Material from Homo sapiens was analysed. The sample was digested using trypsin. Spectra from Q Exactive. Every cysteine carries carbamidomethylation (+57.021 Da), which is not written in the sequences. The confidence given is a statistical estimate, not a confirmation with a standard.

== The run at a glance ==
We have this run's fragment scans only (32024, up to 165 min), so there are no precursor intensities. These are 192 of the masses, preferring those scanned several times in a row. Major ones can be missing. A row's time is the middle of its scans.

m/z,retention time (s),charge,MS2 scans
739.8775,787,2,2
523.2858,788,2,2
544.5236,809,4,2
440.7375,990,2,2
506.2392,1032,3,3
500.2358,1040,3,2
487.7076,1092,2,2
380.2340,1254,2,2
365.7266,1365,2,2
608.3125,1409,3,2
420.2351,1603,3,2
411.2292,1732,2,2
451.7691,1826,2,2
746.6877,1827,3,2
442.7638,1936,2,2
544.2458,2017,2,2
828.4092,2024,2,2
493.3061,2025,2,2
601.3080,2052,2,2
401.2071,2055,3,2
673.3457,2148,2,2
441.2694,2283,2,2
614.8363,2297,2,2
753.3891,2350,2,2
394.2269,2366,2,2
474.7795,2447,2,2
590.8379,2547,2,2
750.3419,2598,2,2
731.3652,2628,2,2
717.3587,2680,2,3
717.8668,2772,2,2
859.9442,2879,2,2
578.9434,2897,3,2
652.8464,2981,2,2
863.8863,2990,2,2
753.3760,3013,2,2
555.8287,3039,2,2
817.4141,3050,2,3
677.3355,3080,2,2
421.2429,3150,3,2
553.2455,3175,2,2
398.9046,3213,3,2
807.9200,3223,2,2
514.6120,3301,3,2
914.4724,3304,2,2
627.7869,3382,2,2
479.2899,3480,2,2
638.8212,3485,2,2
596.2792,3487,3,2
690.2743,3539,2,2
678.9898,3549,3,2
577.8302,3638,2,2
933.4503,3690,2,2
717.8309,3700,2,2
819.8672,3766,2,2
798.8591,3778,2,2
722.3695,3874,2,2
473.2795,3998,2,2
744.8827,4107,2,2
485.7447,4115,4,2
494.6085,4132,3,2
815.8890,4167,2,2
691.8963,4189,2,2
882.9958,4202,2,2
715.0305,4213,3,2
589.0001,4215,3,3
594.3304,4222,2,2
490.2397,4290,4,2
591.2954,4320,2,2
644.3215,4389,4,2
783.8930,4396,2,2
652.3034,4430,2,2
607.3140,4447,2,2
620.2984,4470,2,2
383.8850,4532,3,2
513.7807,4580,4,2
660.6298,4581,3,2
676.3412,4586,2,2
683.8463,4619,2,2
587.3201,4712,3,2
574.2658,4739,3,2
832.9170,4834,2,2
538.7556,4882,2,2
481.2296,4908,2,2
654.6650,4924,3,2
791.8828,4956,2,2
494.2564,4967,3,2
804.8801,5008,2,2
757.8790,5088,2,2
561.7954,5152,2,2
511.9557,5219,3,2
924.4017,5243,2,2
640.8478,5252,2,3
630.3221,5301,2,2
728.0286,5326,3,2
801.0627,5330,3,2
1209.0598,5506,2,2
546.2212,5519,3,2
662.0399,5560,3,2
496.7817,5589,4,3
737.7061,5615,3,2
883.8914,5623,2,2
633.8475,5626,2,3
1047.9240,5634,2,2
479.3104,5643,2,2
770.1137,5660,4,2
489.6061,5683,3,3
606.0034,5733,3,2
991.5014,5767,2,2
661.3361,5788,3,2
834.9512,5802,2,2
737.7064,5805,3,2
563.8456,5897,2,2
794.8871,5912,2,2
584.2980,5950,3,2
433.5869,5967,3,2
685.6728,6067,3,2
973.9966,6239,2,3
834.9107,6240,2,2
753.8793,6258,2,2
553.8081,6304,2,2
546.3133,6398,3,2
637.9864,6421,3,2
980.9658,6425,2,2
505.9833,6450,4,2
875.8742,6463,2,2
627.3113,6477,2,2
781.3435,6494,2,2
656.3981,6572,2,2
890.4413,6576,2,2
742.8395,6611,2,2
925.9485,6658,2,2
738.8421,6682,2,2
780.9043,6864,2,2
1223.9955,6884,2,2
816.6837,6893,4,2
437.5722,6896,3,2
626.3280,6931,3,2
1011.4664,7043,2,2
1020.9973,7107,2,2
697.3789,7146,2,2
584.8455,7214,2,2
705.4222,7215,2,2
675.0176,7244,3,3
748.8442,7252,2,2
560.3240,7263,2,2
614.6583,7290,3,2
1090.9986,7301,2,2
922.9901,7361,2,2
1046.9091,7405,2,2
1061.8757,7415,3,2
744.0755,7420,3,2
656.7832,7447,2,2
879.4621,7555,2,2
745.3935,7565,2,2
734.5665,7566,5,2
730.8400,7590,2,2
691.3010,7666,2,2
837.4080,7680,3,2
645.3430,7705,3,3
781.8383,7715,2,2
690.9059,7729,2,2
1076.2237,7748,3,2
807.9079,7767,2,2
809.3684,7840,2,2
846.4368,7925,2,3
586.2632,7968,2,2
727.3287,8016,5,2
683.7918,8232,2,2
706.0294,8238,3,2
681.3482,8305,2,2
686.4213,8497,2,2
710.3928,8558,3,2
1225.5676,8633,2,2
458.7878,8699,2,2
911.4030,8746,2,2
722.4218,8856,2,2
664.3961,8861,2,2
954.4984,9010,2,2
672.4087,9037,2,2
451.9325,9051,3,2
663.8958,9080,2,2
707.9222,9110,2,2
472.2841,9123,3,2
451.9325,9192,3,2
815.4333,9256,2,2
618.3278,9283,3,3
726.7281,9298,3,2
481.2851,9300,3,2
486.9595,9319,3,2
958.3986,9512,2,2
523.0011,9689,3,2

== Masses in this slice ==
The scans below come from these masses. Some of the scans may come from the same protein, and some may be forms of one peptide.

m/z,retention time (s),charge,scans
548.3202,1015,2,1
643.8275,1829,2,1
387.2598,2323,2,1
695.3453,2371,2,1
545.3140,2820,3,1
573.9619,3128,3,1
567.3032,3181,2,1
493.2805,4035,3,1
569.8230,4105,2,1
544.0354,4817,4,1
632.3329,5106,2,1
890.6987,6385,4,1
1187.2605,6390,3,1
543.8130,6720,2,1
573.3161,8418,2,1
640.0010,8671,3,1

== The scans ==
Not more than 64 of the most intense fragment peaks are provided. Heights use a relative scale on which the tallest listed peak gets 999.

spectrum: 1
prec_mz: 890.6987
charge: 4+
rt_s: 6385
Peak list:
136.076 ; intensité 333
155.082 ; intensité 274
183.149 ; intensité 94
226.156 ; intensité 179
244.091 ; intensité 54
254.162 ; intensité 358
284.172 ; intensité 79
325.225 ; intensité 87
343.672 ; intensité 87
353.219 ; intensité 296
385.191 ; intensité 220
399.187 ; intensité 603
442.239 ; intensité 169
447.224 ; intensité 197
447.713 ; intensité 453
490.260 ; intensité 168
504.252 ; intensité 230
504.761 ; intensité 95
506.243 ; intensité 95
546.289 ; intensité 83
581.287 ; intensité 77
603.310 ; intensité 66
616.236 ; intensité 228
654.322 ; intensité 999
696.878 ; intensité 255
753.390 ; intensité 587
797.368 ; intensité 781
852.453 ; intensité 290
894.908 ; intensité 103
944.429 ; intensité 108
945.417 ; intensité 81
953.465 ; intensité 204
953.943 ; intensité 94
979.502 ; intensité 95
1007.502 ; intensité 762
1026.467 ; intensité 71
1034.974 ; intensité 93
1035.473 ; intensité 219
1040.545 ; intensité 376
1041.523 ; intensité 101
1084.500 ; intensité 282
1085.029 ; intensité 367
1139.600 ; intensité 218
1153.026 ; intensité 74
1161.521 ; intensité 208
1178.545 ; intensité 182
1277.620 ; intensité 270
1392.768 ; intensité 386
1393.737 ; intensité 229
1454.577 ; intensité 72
Ion assignments: y2 +HK 284.172, y4 +SA 442.239, y6 +PD 654.322, y7 +V 753.390, y8 +V 852.453, y10 +ST 1040.545, y11 +V 1139.600, y14 +PGV 1392.768, y14^2 696.878, b2 +RP 254.162, b4 +HD 506.243, b6 +YQ 797.368, b6^2 399.187, b7^2 +P 447.713, b8 +L 1007.502, b8^2 504.252, b10^2 +PG 581.287, b17^2 953.465, b18^2 +Y 1034.974, b19^2 +V 1084.500, b16-H2O^2 894.908, b17-H2O^2 944.429, b18-NH3^2 1026.467, b21-NH3^2 1153.026, a8 979.502, internal PG 155.082, internal EN 244.091, internal VPGV 353.219, internal PSVY 447.224, internal PSVYV 546.289, internal PGMSEN 616.236, immonium Y 136.076, b18^2 13C 1035.473
Candidate sequences:
1) RPHDYQPLPGMSENPSVYVPGVVSTVVPDSAHK (confidence 0.99)
Source protein: Splicing factor U2AF 65 kDa subunit (U2AF2, P26368)

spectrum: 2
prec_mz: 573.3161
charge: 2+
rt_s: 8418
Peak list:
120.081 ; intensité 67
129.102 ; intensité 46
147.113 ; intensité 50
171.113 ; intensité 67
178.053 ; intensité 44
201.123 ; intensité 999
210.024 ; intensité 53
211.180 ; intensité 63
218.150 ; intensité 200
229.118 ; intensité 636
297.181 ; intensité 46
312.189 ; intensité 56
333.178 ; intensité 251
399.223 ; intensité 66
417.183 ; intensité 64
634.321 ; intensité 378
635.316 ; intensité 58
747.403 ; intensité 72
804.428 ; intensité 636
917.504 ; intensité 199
Ion assignments: y1 +K 147.113, y8 804.428, y9 +L 917.504, b2 +LD 229.118, y1-H2O 129.102, a2 201.123
Candidate sequences:
1) LDLASLMSAPK (confidence 0.80)
2) EVLDVAAGMIK (confidence 0.05)
More than one sequence is compatible with the scan.
Source protein: Putative solute carrier family 26 member 10P (SLC26A10P, Q8NG04), if the peptide is right

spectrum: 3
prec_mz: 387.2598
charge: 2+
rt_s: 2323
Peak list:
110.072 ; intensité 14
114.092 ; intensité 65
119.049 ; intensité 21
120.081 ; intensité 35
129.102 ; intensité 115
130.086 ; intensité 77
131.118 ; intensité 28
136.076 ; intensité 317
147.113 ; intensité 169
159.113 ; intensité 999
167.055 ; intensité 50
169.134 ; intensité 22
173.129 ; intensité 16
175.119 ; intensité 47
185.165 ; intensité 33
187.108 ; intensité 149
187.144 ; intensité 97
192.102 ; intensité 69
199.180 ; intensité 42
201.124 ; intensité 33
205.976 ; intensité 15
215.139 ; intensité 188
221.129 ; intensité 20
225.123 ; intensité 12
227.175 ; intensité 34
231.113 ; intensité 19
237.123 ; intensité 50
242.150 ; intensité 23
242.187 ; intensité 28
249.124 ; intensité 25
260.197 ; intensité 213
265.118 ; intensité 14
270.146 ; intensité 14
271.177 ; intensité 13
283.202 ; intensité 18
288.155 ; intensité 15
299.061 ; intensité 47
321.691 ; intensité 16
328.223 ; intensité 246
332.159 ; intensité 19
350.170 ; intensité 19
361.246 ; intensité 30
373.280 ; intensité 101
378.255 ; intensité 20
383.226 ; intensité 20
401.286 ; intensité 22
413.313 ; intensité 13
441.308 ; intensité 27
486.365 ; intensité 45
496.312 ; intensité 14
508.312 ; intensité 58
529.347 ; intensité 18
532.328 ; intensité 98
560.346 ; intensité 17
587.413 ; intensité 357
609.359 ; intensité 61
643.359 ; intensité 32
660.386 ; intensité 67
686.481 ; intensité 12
Ion assignments: y1 +K 147.113, y2 +I 260.197, y3 +L 373.280, y4 +L 486.365, y5 +T 587.413, y6 +V 686.481, b2 +SV 187.108, b3 +T 288.155, y1-H2O 129.102, y1-NH3 130.086, y2-H2O 242.187, b3-H2O 270.146, b4-H2O 383.226, b5-H2O 496.312, a2 159.113, parent-H2O^2 378.255, internal VT-CO 173.129, internal TL-CO 187.144, internal LL-CO 199.180, internal VT 201.124, internal TL 215.139, internal LL 227.175, internal TLL 328.223, internal TLLI 441.308
Candidate sequences:
1) SVTLLIK (confidence 0.99)
Source protein: T-complex protein 1 subunit zeta (CCT6A, P40227)

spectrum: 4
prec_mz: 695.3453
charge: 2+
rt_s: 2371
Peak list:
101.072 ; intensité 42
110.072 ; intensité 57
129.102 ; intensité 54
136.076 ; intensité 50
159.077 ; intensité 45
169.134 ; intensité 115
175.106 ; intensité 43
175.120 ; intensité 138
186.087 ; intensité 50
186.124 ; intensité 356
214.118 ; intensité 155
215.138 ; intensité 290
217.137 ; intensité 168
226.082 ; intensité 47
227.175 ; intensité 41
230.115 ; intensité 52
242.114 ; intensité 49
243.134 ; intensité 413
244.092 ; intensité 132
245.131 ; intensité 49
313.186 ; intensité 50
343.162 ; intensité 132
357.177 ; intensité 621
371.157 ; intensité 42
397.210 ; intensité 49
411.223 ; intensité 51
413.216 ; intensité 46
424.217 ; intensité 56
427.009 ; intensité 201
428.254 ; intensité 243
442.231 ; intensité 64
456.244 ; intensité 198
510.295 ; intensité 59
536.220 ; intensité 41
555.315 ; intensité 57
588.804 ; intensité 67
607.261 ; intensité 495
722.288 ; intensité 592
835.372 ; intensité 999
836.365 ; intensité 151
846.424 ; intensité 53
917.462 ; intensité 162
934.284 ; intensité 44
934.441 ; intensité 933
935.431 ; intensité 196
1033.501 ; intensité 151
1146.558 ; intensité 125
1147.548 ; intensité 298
Ion assignments: y1 +R 175.120, y4 +NCS 536.220, y5 +A 607.261, y6 +D 722.288, y7 +L 835.372, y8 +V 934.441, y9 +V 1033.501, y10 +N 1147.548, b2 +IE 243.134, b3 +N 357.177, b4 +V 456.244, b5 +V 555.315, a2 215.138, a4 428.254, internal AN 186.087, internal NV-CO 186.124, internal NV 214.118, internal EN-H2O 226.082, internal EN 244.092, internal NVV 313.186, internal ENV 343.162, internal ENVV 442.231
Candidate sequences:
1) IENVVLDANCSR (confidence 0.99)
Source protein: Polyadenylate-binding protein-interacting protein 1 (PAIP1, Q9H074)

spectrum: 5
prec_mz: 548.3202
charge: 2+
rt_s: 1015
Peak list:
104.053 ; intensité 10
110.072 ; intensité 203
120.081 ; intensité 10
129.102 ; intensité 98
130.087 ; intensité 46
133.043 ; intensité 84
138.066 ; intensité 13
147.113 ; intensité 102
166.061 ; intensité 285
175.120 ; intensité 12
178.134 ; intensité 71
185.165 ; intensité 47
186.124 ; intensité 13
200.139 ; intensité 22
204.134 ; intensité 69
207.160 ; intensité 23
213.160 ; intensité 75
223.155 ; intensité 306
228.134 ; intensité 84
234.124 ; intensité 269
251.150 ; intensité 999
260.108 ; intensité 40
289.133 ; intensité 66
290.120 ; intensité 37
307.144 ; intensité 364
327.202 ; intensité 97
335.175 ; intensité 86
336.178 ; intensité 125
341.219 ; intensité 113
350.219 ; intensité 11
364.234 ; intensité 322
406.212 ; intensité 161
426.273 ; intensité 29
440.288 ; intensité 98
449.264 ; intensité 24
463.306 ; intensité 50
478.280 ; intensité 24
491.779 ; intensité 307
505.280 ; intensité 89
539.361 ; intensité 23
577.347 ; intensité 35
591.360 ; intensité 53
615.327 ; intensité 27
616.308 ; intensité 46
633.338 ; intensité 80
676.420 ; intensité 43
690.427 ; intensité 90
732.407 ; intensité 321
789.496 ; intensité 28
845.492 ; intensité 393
Ion assignments: y1 +K 147.113, y2 +C 307.144, y3 +V 406.212, y4 +V 505.280, y5 +Q 633.338, y6 +V 732.407, y7 +I 845.492, y8^2 +H 491.779, b2 +LH 251.150, b3 +I 364.234, b4 +V 463.306, b5 +Q 591.360, b6 +V 690.427, b7 +V 789.496, y1-H2O 129.102, y1-NH3 130.087, y2-H2O 289.133, y2-NH3 290.120, y5-NH3 616.308, a2 223.155, internal IV-CO 185.165, internal VQ-CO 200.139, internal IV 213.160, internal VQ 228.134, internal VC 260.108, internal VQV 327.202, internal IVQ 341.219, internal HIV 350.219, internal VQVV 426.273, internal IVQV 440.288, internal HIVQ 478.280, immonium H 110.072, immonium C(cam) 133.043
Candidate sequences:
1) LHIVQVVCK (confidence 0.99)
Source protein: Chloride intracellular channel protein 1 (CLIC1, O00299)

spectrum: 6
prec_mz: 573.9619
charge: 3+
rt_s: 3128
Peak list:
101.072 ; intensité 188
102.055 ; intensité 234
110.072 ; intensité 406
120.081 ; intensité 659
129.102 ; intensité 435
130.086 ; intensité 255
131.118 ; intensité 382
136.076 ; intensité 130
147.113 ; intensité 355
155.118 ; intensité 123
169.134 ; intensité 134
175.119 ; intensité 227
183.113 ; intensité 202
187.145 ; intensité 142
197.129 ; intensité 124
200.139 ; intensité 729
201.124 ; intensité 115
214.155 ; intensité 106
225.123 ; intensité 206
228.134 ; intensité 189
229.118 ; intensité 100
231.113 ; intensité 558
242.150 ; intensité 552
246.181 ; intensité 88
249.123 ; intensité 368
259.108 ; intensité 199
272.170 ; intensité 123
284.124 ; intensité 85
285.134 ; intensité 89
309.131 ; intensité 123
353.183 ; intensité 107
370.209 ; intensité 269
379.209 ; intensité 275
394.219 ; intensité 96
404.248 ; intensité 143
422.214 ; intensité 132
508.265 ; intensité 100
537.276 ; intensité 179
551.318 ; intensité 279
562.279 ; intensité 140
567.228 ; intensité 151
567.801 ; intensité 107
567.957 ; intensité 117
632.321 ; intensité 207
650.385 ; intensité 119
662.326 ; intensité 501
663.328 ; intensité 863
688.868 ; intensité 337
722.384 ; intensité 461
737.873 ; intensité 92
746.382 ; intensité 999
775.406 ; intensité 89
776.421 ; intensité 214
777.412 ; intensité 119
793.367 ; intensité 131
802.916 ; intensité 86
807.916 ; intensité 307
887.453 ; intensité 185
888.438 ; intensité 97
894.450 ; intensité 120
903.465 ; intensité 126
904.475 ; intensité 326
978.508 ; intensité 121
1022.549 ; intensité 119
Ion assignments: y1 +K 147.113, y2 +V 246.181, y4 +GT 404.248, y5 +F 551.318, y6 +V 650.385, y8 +DE 894.450, y9 +K 1022.549, y14^2 722.384, y1-H2O 129.102, y1-NH3 130.086, b2-H2O 259.108, b6-H2O 567.228, a1 102.055, a2 249.123, parent-H2O^3 567.957, internal GGGH 309.131, immonium H 110.072, immonium F 120.081
Candidate sequences:
1) EFGGGHIKDEVFGTVK (confidence 0.99)
Source protein: Twinfilin-1 (TWF1, Q12792)
Likely interfering peptide: LQQLPADFGR/2 at m/z 572.81, with y1 175.119, b2 242.150, b3 370.209, y3 379.209, y6 662.326, y7 775.406, y8 903.465

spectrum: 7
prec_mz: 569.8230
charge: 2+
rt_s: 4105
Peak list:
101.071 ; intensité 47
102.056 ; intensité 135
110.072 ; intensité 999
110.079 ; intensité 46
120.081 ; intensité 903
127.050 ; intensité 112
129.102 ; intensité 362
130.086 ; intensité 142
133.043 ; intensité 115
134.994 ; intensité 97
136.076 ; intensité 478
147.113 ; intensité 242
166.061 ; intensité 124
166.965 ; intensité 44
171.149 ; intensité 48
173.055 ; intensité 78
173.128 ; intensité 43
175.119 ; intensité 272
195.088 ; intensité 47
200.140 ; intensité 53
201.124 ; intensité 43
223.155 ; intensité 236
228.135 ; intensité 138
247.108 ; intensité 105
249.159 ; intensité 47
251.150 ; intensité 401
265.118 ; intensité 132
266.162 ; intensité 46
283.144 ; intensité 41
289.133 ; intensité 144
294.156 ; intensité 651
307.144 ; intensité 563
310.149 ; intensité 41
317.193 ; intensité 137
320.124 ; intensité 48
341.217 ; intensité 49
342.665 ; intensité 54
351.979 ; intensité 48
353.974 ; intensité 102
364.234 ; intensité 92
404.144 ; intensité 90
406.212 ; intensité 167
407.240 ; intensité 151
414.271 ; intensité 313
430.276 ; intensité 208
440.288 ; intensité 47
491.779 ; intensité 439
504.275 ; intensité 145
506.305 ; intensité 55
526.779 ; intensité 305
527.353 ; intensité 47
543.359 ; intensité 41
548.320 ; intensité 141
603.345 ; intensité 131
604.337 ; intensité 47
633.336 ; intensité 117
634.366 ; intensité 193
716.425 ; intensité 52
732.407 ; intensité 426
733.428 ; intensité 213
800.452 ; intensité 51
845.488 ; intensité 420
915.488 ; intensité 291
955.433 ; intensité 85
Relative to scan 5, the neutral mass is about 43.01 Da heavier. Shared peaks include scan 5's y1, y2, y3, y5, y6, y7 and y8^2. Shifted by that mass: that scan's b2 to 294.156, b3 to 407.240, b4 to 506.305, b5 to 634.366.
Ion assignments: y1 +K 147.113, y2 +C 307.144, y3 +V 406.212, y5 +QV 633.336, y6 +V 732.407, y7 +I 845.488, y8^2 +H 491.779, b2 +(carb)-LH 294.156, b3 +I 407.240, b4 +V 506.305, b5 +Q 634.366, y1-NH3 130.086, y2-H2O 289.133, a1 129.102, a2 266.162, internal VQ-CO 200.140, internal HI-CO 223.155, internal VQ 228.135, internal HI 251.150, internal IVQ 341.217, internal IVQV 440.288, immonium Q 101.071, immonium H 110.072, immonium C(cam) 133.043
Candidate sequences:
1) (carb)-LHIVQVVCK (confidence 0.85)
Source protein: Chloride intracellular channel protein 1 (CLIC1, O00299)

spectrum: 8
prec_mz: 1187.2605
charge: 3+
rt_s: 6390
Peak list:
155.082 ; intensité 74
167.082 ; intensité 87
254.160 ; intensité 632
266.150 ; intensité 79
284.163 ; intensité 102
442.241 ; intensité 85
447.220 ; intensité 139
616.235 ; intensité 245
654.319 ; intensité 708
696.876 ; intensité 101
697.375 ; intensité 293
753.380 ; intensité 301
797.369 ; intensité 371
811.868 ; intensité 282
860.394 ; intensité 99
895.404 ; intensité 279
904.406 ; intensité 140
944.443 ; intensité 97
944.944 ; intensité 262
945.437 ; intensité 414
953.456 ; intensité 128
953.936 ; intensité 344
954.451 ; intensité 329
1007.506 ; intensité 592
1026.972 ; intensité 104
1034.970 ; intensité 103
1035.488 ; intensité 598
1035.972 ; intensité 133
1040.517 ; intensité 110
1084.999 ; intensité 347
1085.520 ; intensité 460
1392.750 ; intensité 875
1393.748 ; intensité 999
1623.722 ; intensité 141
The same neutral mass as scan 1, at another charge and at about the same time. Recurring here: scan 1's b8, b17^2, b18^2, y4, y6, y7, y14 and y14^2.
Ion assignments: y4 442.241, y6 +PD 654.319, y7 +V 753.380, y10 +STV 1040.517, y14 1392.750, y14^2 696.876, b2 +RP 254.160, b6 797.369, b8 +PL 1007.506, b14^2 811.868, b15^2 +P 860.394, b17^2 +SV 953.456, b18^2 +Y 1034.970, b16-NH3^2 895.404, b17-H2O^2 944.443, b17-NH3^2 944.944, internal PG 155.082, internal PSVY 447.220, internal PGMSEN 616.235, y14 13C 1393.748
Candidate sequences:
1) RPHDYQPLPGMSENPSVYVPGVVSTVVPDSAHK (confidence 0.90)
Source protein: Splicing factor U2AF 65 kDa subunit (U2AF2, P26368)

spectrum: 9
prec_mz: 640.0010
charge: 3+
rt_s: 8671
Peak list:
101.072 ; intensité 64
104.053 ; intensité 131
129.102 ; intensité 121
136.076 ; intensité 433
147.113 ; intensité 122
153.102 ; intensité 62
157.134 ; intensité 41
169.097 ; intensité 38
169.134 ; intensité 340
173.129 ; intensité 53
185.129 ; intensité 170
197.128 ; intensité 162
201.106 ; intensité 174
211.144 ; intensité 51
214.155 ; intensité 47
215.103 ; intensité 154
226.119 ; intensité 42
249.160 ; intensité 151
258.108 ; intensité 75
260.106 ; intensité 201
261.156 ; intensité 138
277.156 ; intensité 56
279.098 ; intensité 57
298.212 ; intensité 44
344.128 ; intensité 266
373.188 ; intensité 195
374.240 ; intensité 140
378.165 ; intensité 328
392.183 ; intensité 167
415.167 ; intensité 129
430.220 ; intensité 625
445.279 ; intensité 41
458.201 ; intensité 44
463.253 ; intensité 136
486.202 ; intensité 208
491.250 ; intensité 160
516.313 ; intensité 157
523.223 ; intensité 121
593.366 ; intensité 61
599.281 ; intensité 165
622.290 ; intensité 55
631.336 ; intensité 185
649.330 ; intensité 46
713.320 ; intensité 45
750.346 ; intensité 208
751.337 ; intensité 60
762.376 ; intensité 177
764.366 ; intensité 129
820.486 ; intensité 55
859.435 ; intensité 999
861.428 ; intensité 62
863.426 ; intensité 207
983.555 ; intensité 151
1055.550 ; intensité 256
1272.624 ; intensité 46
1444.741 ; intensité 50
Ion assignments: y1 +K 147.113, y2 +N 261.156, y3 +L 374.240, y4 +A 445.279, y5 +A 516.313, y6 +D 631.336, y7 +M 762.376, y8 +P 859.435, y8^2 430.220, y10 +PV 1055.550, b2 +VD 215.103, b3 +Y 378.165, b4 +I 491.250, b5 +M 622.290, b6 +Q 750.346, b7 +L 863.426, y1-H2O 129.102, a4 463.253, internal PV-CO 169.134, internal PV 197.128, internal LP 211.144, internal YI-CO 249.160, internal DAA 258.108, internal MQ 260.106, internal YI 277.156, internal DY 279.098, internal PMD 344.128, internal IMQ 373.188, internal DYI 392.183, internal PMDA 415.167, internal PMDAA 486.202, internal DYIM 523.223, internal PMDAAL 599.281, immonium Q 101.072, immonium M 104.053, immonium Y 136.076
Candidate sequences:
1) VDYIMQLPVPMDAALNK (confidence 0.99)
Source protein: Ubiquitin carboxyl-terminal hydrolase 5 (USP5, P45974)
Likely interfering peptide: LALYNLLAYVK/2 at m/z 640.88, with b2 185.129, b3 298.212, y5 593.366, y7 820.486, y8 983.555

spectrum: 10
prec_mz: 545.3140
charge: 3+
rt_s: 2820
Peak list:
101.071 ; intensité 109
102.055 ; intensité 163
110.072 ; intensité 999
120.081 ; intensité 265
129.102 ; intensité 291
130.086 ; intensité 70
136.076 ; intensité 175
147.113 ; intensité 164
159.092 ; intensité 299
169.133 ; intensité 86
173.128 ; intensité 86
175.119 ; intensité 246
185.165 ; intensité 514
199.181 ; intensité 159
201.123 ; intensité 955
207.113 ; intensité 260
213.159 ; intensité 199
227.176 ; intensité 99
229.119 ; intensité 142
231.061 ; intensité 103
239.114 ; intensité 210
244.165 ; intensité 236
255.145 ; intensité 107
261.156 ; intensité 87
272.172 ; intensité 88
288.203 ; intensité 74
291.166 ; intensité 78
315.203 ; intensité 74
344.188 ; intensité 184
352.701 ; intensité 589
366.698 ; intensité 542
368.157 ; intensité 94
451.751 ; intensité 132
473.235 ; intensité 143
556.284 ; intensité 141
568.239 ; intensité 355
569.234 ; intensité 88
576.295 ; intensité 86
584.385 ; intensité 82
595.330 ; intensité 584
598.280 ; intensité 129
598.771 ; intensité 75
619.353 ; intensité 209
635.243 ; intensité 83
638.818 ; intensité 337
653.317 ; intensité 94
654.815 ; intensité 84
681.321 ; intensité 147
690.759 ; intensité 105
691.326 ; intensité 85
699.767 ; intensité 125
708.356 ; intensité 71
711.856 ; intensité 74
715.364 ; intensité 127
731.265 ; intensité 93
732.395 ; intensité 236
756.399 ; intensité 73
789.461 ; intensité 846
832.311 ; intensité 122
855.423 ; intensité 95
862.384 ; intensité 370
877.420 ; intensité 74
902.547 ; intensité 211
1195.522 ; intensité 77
Ion assignments: y1 +R 175.119, y2 +P 272.172, y5 +SFI 619.353, y7 +GI 789.461, y8 +I 902.547, b5 595.330, b6 +H 732.395, b6^2 366.698, b8^2 +IG 451.751, y2-NH3 255.145, b6-NH3 715.364, immonium H 110.072, immonium F 120.081
Candidate sequences:
1) RLPNNHIGISFIPR (confidence 0.99)
Source protein: Filamin-B (FLNB, O75369)
Likely interfering peptide: NRPTSISWDGLDSGK/3 at m/z 544.94, with y1 147.113, y3 291.166, b5 556.284, y6 576.295, y7 691.326, b7 756.399

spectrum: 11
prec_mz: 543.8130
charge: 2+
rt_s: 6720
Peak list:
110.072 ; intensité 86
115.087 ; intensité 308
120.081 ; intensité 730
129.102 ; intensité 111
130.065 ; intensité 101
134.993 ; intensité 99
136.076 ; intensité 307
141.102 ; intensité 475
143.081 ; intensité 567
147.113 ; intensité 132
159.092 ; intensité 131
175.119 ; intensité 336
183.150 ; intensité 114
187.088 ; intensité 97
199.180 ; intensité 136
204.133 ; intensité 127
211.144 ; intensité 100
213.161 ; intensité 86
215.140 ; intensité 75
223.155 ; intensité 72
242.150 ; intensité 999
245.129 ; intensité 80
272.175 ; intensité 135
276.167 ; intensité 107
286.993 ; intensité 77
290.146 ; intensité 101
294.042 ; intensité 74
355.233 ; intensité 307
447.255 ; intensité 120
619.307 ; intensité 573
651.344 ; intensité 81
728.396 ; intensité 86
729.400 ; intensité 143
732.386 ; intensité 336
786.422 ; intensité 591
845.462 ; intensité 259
Ion assignments: y1 +R 175.119, y4 +QRC 619.307, y5 +L 732.386, y6 +L 845.462, b2 +QL 242.150, b3 +L 355.233
Candidate sequences:
1) QLLLQRCR (confidence 0.95)
Source protein: Polyadenylate-binding protein-interacting protein 1 (PAIP1, Q9H074)

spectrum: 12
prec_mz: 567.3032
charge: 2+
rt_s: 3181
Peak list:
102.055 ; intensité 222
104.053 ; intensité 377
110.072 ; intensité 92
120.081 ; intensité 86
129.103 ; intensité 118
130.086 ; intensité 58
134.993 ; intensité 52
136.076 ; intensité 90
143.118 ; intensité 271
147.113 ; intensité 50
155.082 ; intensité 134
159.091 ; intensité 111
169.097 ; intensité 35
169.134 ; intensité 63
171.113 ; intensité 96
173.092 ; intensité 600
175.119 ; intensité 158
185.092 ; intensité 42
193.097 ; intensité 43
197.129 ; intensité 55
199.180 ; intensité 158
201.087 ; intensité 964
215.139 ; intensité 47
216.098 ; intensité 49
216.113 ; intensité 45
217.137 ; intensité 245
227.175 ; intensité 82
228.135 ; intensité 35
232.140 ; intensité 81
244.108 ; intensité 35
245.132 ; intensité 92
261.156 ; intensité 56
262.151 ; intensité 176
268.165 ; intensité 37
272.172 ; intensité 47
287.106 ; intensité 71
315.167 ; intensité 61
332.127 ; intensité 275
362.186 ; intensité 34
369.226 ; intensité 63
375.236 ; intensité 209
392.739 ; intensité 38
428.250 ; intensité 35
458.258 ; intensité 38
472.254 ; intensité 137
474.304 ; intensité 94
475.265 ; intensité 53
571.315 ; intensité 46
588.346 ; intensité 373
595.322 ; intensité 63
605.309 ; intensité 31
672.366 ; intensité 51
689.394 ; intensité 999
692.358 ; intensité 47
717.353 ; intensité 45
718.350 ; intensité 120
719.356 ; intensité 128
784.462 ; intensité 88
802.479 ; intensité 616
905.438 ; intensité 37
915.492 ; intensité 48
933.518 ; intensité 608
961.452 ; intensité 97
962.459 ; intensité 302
Ion assignments: y1 +R 175.119, y2 +S 262.151, y3 +I 375.236, y4 +V 474.304, y5 +N 588.346, y6 +T 689.394, y7 +L 802.479, y8 +M 933.518, b2 +AE 201.087, b3 +M 332.127, y5-NH3 571.315, y6-NH3 672.366, y7-H2O 784.462, y7-H2O^2 392.739, y8-H2O^2 458.258, a2 173.092, internal LT-H2O 197.129, internal LT 215.139, internal TN 216.098, internal ML-CO 217.137, internal ML 245.132, internal TNV 315.167, internal LTNV 428.250, immonium E 102.055, immonium M 104.053
Candidate sequences:
1) AEMLTNVISR (confidence 0.99)
Source protein: Melanoma-associated antigen C1 (MAGEC1, O60732)

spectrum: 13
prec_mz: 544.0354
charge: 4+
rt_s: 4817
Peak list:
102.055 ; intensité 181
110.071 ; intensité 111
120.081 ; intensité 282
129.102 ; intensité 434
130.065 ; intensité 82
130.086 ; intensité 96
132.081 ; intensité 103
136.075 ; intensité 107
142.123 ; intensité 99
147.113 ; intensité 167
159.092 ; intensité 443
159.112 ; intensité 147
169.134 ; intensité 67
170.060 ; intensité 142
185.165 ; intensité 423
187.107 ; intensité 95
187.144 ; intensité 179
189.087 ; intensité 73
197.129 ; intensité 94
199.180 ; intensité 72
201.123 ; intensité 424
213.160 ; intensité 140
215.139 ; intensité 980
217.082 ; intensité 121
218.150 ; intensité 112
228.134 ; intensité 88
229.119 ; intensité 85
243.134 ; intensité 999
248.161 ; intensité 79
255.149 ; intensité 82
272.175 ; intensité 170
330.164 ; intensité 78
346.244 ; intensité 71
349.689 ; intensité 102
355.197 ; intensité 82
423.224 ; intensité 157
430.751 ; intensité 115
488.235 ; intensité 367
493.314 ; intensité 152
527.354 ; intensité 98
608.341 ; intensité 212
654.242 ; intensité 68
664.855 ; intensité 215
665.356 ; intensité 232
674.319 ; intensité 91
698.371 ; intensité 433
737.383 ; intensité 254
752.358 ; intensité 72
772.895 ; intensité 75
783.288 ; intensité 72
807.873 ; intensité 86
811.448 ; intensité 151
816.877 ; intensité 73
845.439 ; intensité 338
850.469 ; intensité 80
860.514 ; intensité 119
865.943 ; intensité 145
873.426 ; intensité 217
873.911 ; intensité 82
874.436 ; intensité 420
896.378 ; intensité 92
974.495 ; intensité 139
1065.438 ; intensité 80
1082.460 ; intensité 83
Ion assignments: y1 +K 147.113, y7 811.448, y11^2 664.855, y13^2 +TD 772.895, y15^2 +SV 865.943, b2 +LT 215.139, b3 +D 330.164, y1-H2O 129.102, y1-NH3 130.086, b2-H2O 197.129, a2 187.144, internal PEK 355.197, immonium E 102.055, immonium H 110.071, immonium Y 136.075, y11^2 13C 665.356
Candidate sequences:
1) LTDISVTDPEKYPHMLSVK (confidence 0.90)
Source protein: U6 snRNA-associated Sm-like protein LSm2 (LSM2, Q9Y333)

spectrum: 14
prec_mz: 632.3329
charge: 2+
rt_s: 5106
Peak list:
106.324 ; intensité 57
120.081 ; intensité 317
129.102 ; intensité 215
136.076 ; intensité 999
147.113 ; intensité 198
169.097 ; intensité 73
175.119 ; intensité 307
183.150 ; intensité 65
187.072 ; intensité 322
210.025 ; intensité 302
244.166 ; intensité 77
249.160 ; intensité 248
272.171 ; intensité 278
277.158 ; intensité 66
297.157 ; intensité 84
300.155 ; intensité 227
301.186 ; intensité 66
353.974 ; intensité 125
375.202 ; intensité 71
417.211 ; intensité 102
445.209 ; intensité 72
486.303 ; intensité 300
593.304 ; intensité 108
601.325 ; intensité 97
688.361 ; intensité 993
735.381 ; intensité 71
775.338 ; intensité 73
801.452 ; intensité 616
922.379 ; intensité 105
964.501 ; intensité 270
Ion assignments: y1 +R 175.119, y2 +P 272.171, y4 +TL 486.303, y5 +D 601.325, y6 +S 688.361, y7 +L 801.452, y8 +Y 964.501, b2 +EG 187.072, b3 +L 300.155, b4-H2O 445.209, immonium Y 136.076
Candidate sequences:
1) EGLYLSDTLPR (confidence 0.99)
Source protein: Pleckstrin homology-like domain family B member 2 (PHLDB2, Q86SQ0)

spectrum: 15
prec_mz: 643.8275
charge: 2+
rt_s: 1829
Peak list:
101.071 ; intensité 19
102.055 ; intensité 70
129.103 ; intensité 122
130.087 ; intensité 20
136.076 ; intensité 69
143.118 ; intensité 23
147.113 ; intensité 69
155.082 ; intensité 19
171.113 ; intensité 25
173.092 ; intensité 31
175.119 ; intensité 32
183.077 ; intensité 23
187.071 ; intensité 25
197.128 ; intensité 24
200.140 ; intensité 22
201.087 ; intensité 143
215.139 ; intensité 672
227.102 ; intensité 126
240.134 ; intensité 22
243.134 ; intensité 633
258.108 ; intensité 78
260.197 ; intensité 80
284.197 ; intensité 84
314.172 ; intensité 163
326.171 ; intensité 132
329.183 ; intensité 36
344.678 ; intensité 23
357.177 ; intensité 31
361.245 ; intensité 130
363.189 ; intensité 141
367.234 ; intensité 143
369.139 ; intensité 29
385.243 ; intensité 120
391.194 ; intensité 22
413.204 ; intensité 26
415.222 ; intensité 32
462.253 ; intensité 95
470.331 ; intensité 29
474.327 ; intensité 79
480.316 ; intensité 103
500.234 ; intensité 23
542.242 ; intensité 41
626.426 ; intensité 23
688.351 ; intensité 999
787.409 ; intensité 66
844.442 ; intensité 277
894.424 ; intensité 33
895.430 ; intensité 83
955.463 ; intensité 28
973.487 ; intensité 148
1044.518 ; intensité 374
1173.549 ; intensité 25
Ion assignments: y1 +K 147.113, y3 +SE 363.189, y4 +V 462.253, y6 +PE 688.351, y6^2 344.678, y7 +V 787.409, y8 +G 844.442, y9 +E 973.487, y10 +A 1044.518, y11 +E 1173.549, b2 +LE 243.134, b3 +A 314.172, b5 +EG 500.234, y1-H2O 129.103, y1-NH3 130.087, y9-H2O 955.463, a2 215.139, internal EA-CO 173.092, internal EA-H2O 183.077, internal EG 187.071, internal VP 197.128, internal EA 201.087, internal PE 227.102, internal AEG 258.108, internal VPE 326.171, internal AEGV 357.177, internal PEVS 413.204, internal PEVSE 542.242, immonium E 102.055
Candidate sequences:
1) LEAEGVPEVSEK (confidence 0.99)
Source protein: Glutaredoxin-3 (GLRX3, O76003)

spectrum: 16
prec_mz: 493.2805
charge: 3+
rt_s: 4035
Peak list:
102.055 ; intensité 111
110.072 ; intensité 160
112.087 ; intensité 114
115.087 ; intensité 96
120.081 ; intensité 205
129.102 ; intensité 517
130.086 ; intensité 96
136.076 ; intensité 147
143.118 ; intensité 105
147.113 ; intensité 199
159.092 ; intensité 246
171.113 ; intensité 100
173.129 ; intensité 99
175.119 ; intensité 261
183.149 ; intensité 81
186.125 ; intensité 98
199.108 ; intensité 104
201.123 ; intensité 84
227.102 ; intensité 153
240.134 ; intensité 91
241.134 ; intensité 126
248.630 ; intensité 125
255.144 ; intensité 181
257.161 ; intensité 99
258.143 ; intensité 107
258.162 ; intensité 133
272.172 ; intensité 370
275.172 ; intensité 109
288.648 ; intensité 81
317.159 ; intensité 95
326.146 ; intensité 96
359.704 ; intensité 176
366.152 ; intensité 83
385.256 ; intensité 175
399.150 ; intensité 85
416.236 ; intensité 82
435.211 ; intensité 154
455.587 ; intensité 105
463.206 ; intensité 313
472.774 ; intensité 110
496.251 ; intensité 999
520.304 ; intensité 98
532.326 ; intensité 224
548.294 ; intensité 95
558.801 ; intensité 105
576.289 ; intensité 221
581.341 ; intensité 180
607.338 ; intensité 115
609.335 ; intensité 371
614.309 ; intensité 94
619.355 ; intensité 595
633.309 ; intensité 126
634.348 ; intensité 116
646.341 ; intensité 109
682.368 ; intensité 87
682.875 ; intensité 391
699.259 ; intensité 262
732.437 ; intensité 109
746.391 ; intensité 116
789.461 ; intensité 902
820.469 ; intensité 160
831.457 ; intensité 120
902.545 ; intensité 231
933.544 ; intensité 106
Compared with scan 10, this peptide measures about 156.10 Da lighter. Shared peaks include scan 10's y1, y2, y5, y7 and y8. Moved by the same mass, divided by the ion's charge: that scan's b6 to 576.289 (b5 here), b6^2 to 288.648 (b5^2 here).
Ion assignments: y1 +R 175.119, y2 +P 272.172, y3 +I 385.256, y4 +F 532.326, y5 +S 619.355, y6 +I 732.437, y7 +G 789.461, y8 +I 902.545, y9^2 +H 520.304, y11^2 +NN 634.348, y12^2 +P 682.875, y12^3 455.587, b5 576.289, b5^2 288.648, b7 +IG 746.391, y2-NH3 255.144, a2 183.149, a5 548.294, internal GIS-H2O 240.134, internal GIS 258.143, internal PNN 326.146, internal NNH 366.152, internal PNNH 463.206, internal PNNHIG 633.309, immonium H 110.072, immonium R-NH3 112.087, immonium F 120.081
Candidate sequences:
1) LPNNHIGISFIPR (confidence 0.99)
Source protein: Filamin-B (FLNB, O75369)

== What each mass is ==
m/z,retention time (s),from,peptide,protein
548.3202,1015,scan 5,LHIVQVVCK,CLIC1
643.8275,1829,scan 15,LEAEGVPEVSEK,GLRX3
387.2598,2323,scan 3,SVTLLIK,CCT6A
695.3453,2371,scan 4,IENVVLDANCSR,PAIP1
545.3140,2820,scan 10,RLPNNHIGISFIPR,FLNB
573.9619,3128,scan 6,EFGGGHIKDEVFGTVK,TWF1
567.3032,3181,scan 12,AEMLTNVISR,MAGEC1
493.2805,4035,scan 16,LPNNHIGISFIPR,FLNB
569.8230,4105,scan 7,(carb)-LHIVQVVCK,CLIC1
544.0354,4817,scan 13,LTDISVTDPEKYPHMLSVK,LSM2
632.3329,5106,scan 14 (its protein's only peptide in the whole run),EGLYLSDTLPR,PHLDB2 (rests on one peptide)
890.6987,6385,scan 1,RPHDYQPLPGMSENPSVYVPGVVSTVVPDSAHK,U2AF2
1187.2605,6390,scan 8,RPHDYQPLPGMSENPSVYVPGVVSTVVPDSAHK,U2AF2
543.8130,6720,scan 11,QLLLQRCR,PAIP1
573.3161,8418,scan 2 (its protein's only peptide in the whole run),LDLASLMSAPK (uncertain),"SLC26A10P, if the peptide is right (rests on one peptide)"
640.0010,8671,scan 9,VDYIMQLPVPMDAALNK,USP5

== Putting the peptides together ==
- Scans 4 and 11: 2 peptides of Polyadenylate-binding protein-interacting protein 1 (PAIP1, Q9H074). These scans cover residues 240-247 and 349-360 of its 479 residues.
- Scans 10 and 16: 2 peptides of Filamin-B (FLNB, O75369). These scans cover residues 1956-1969 of its 2602 residues.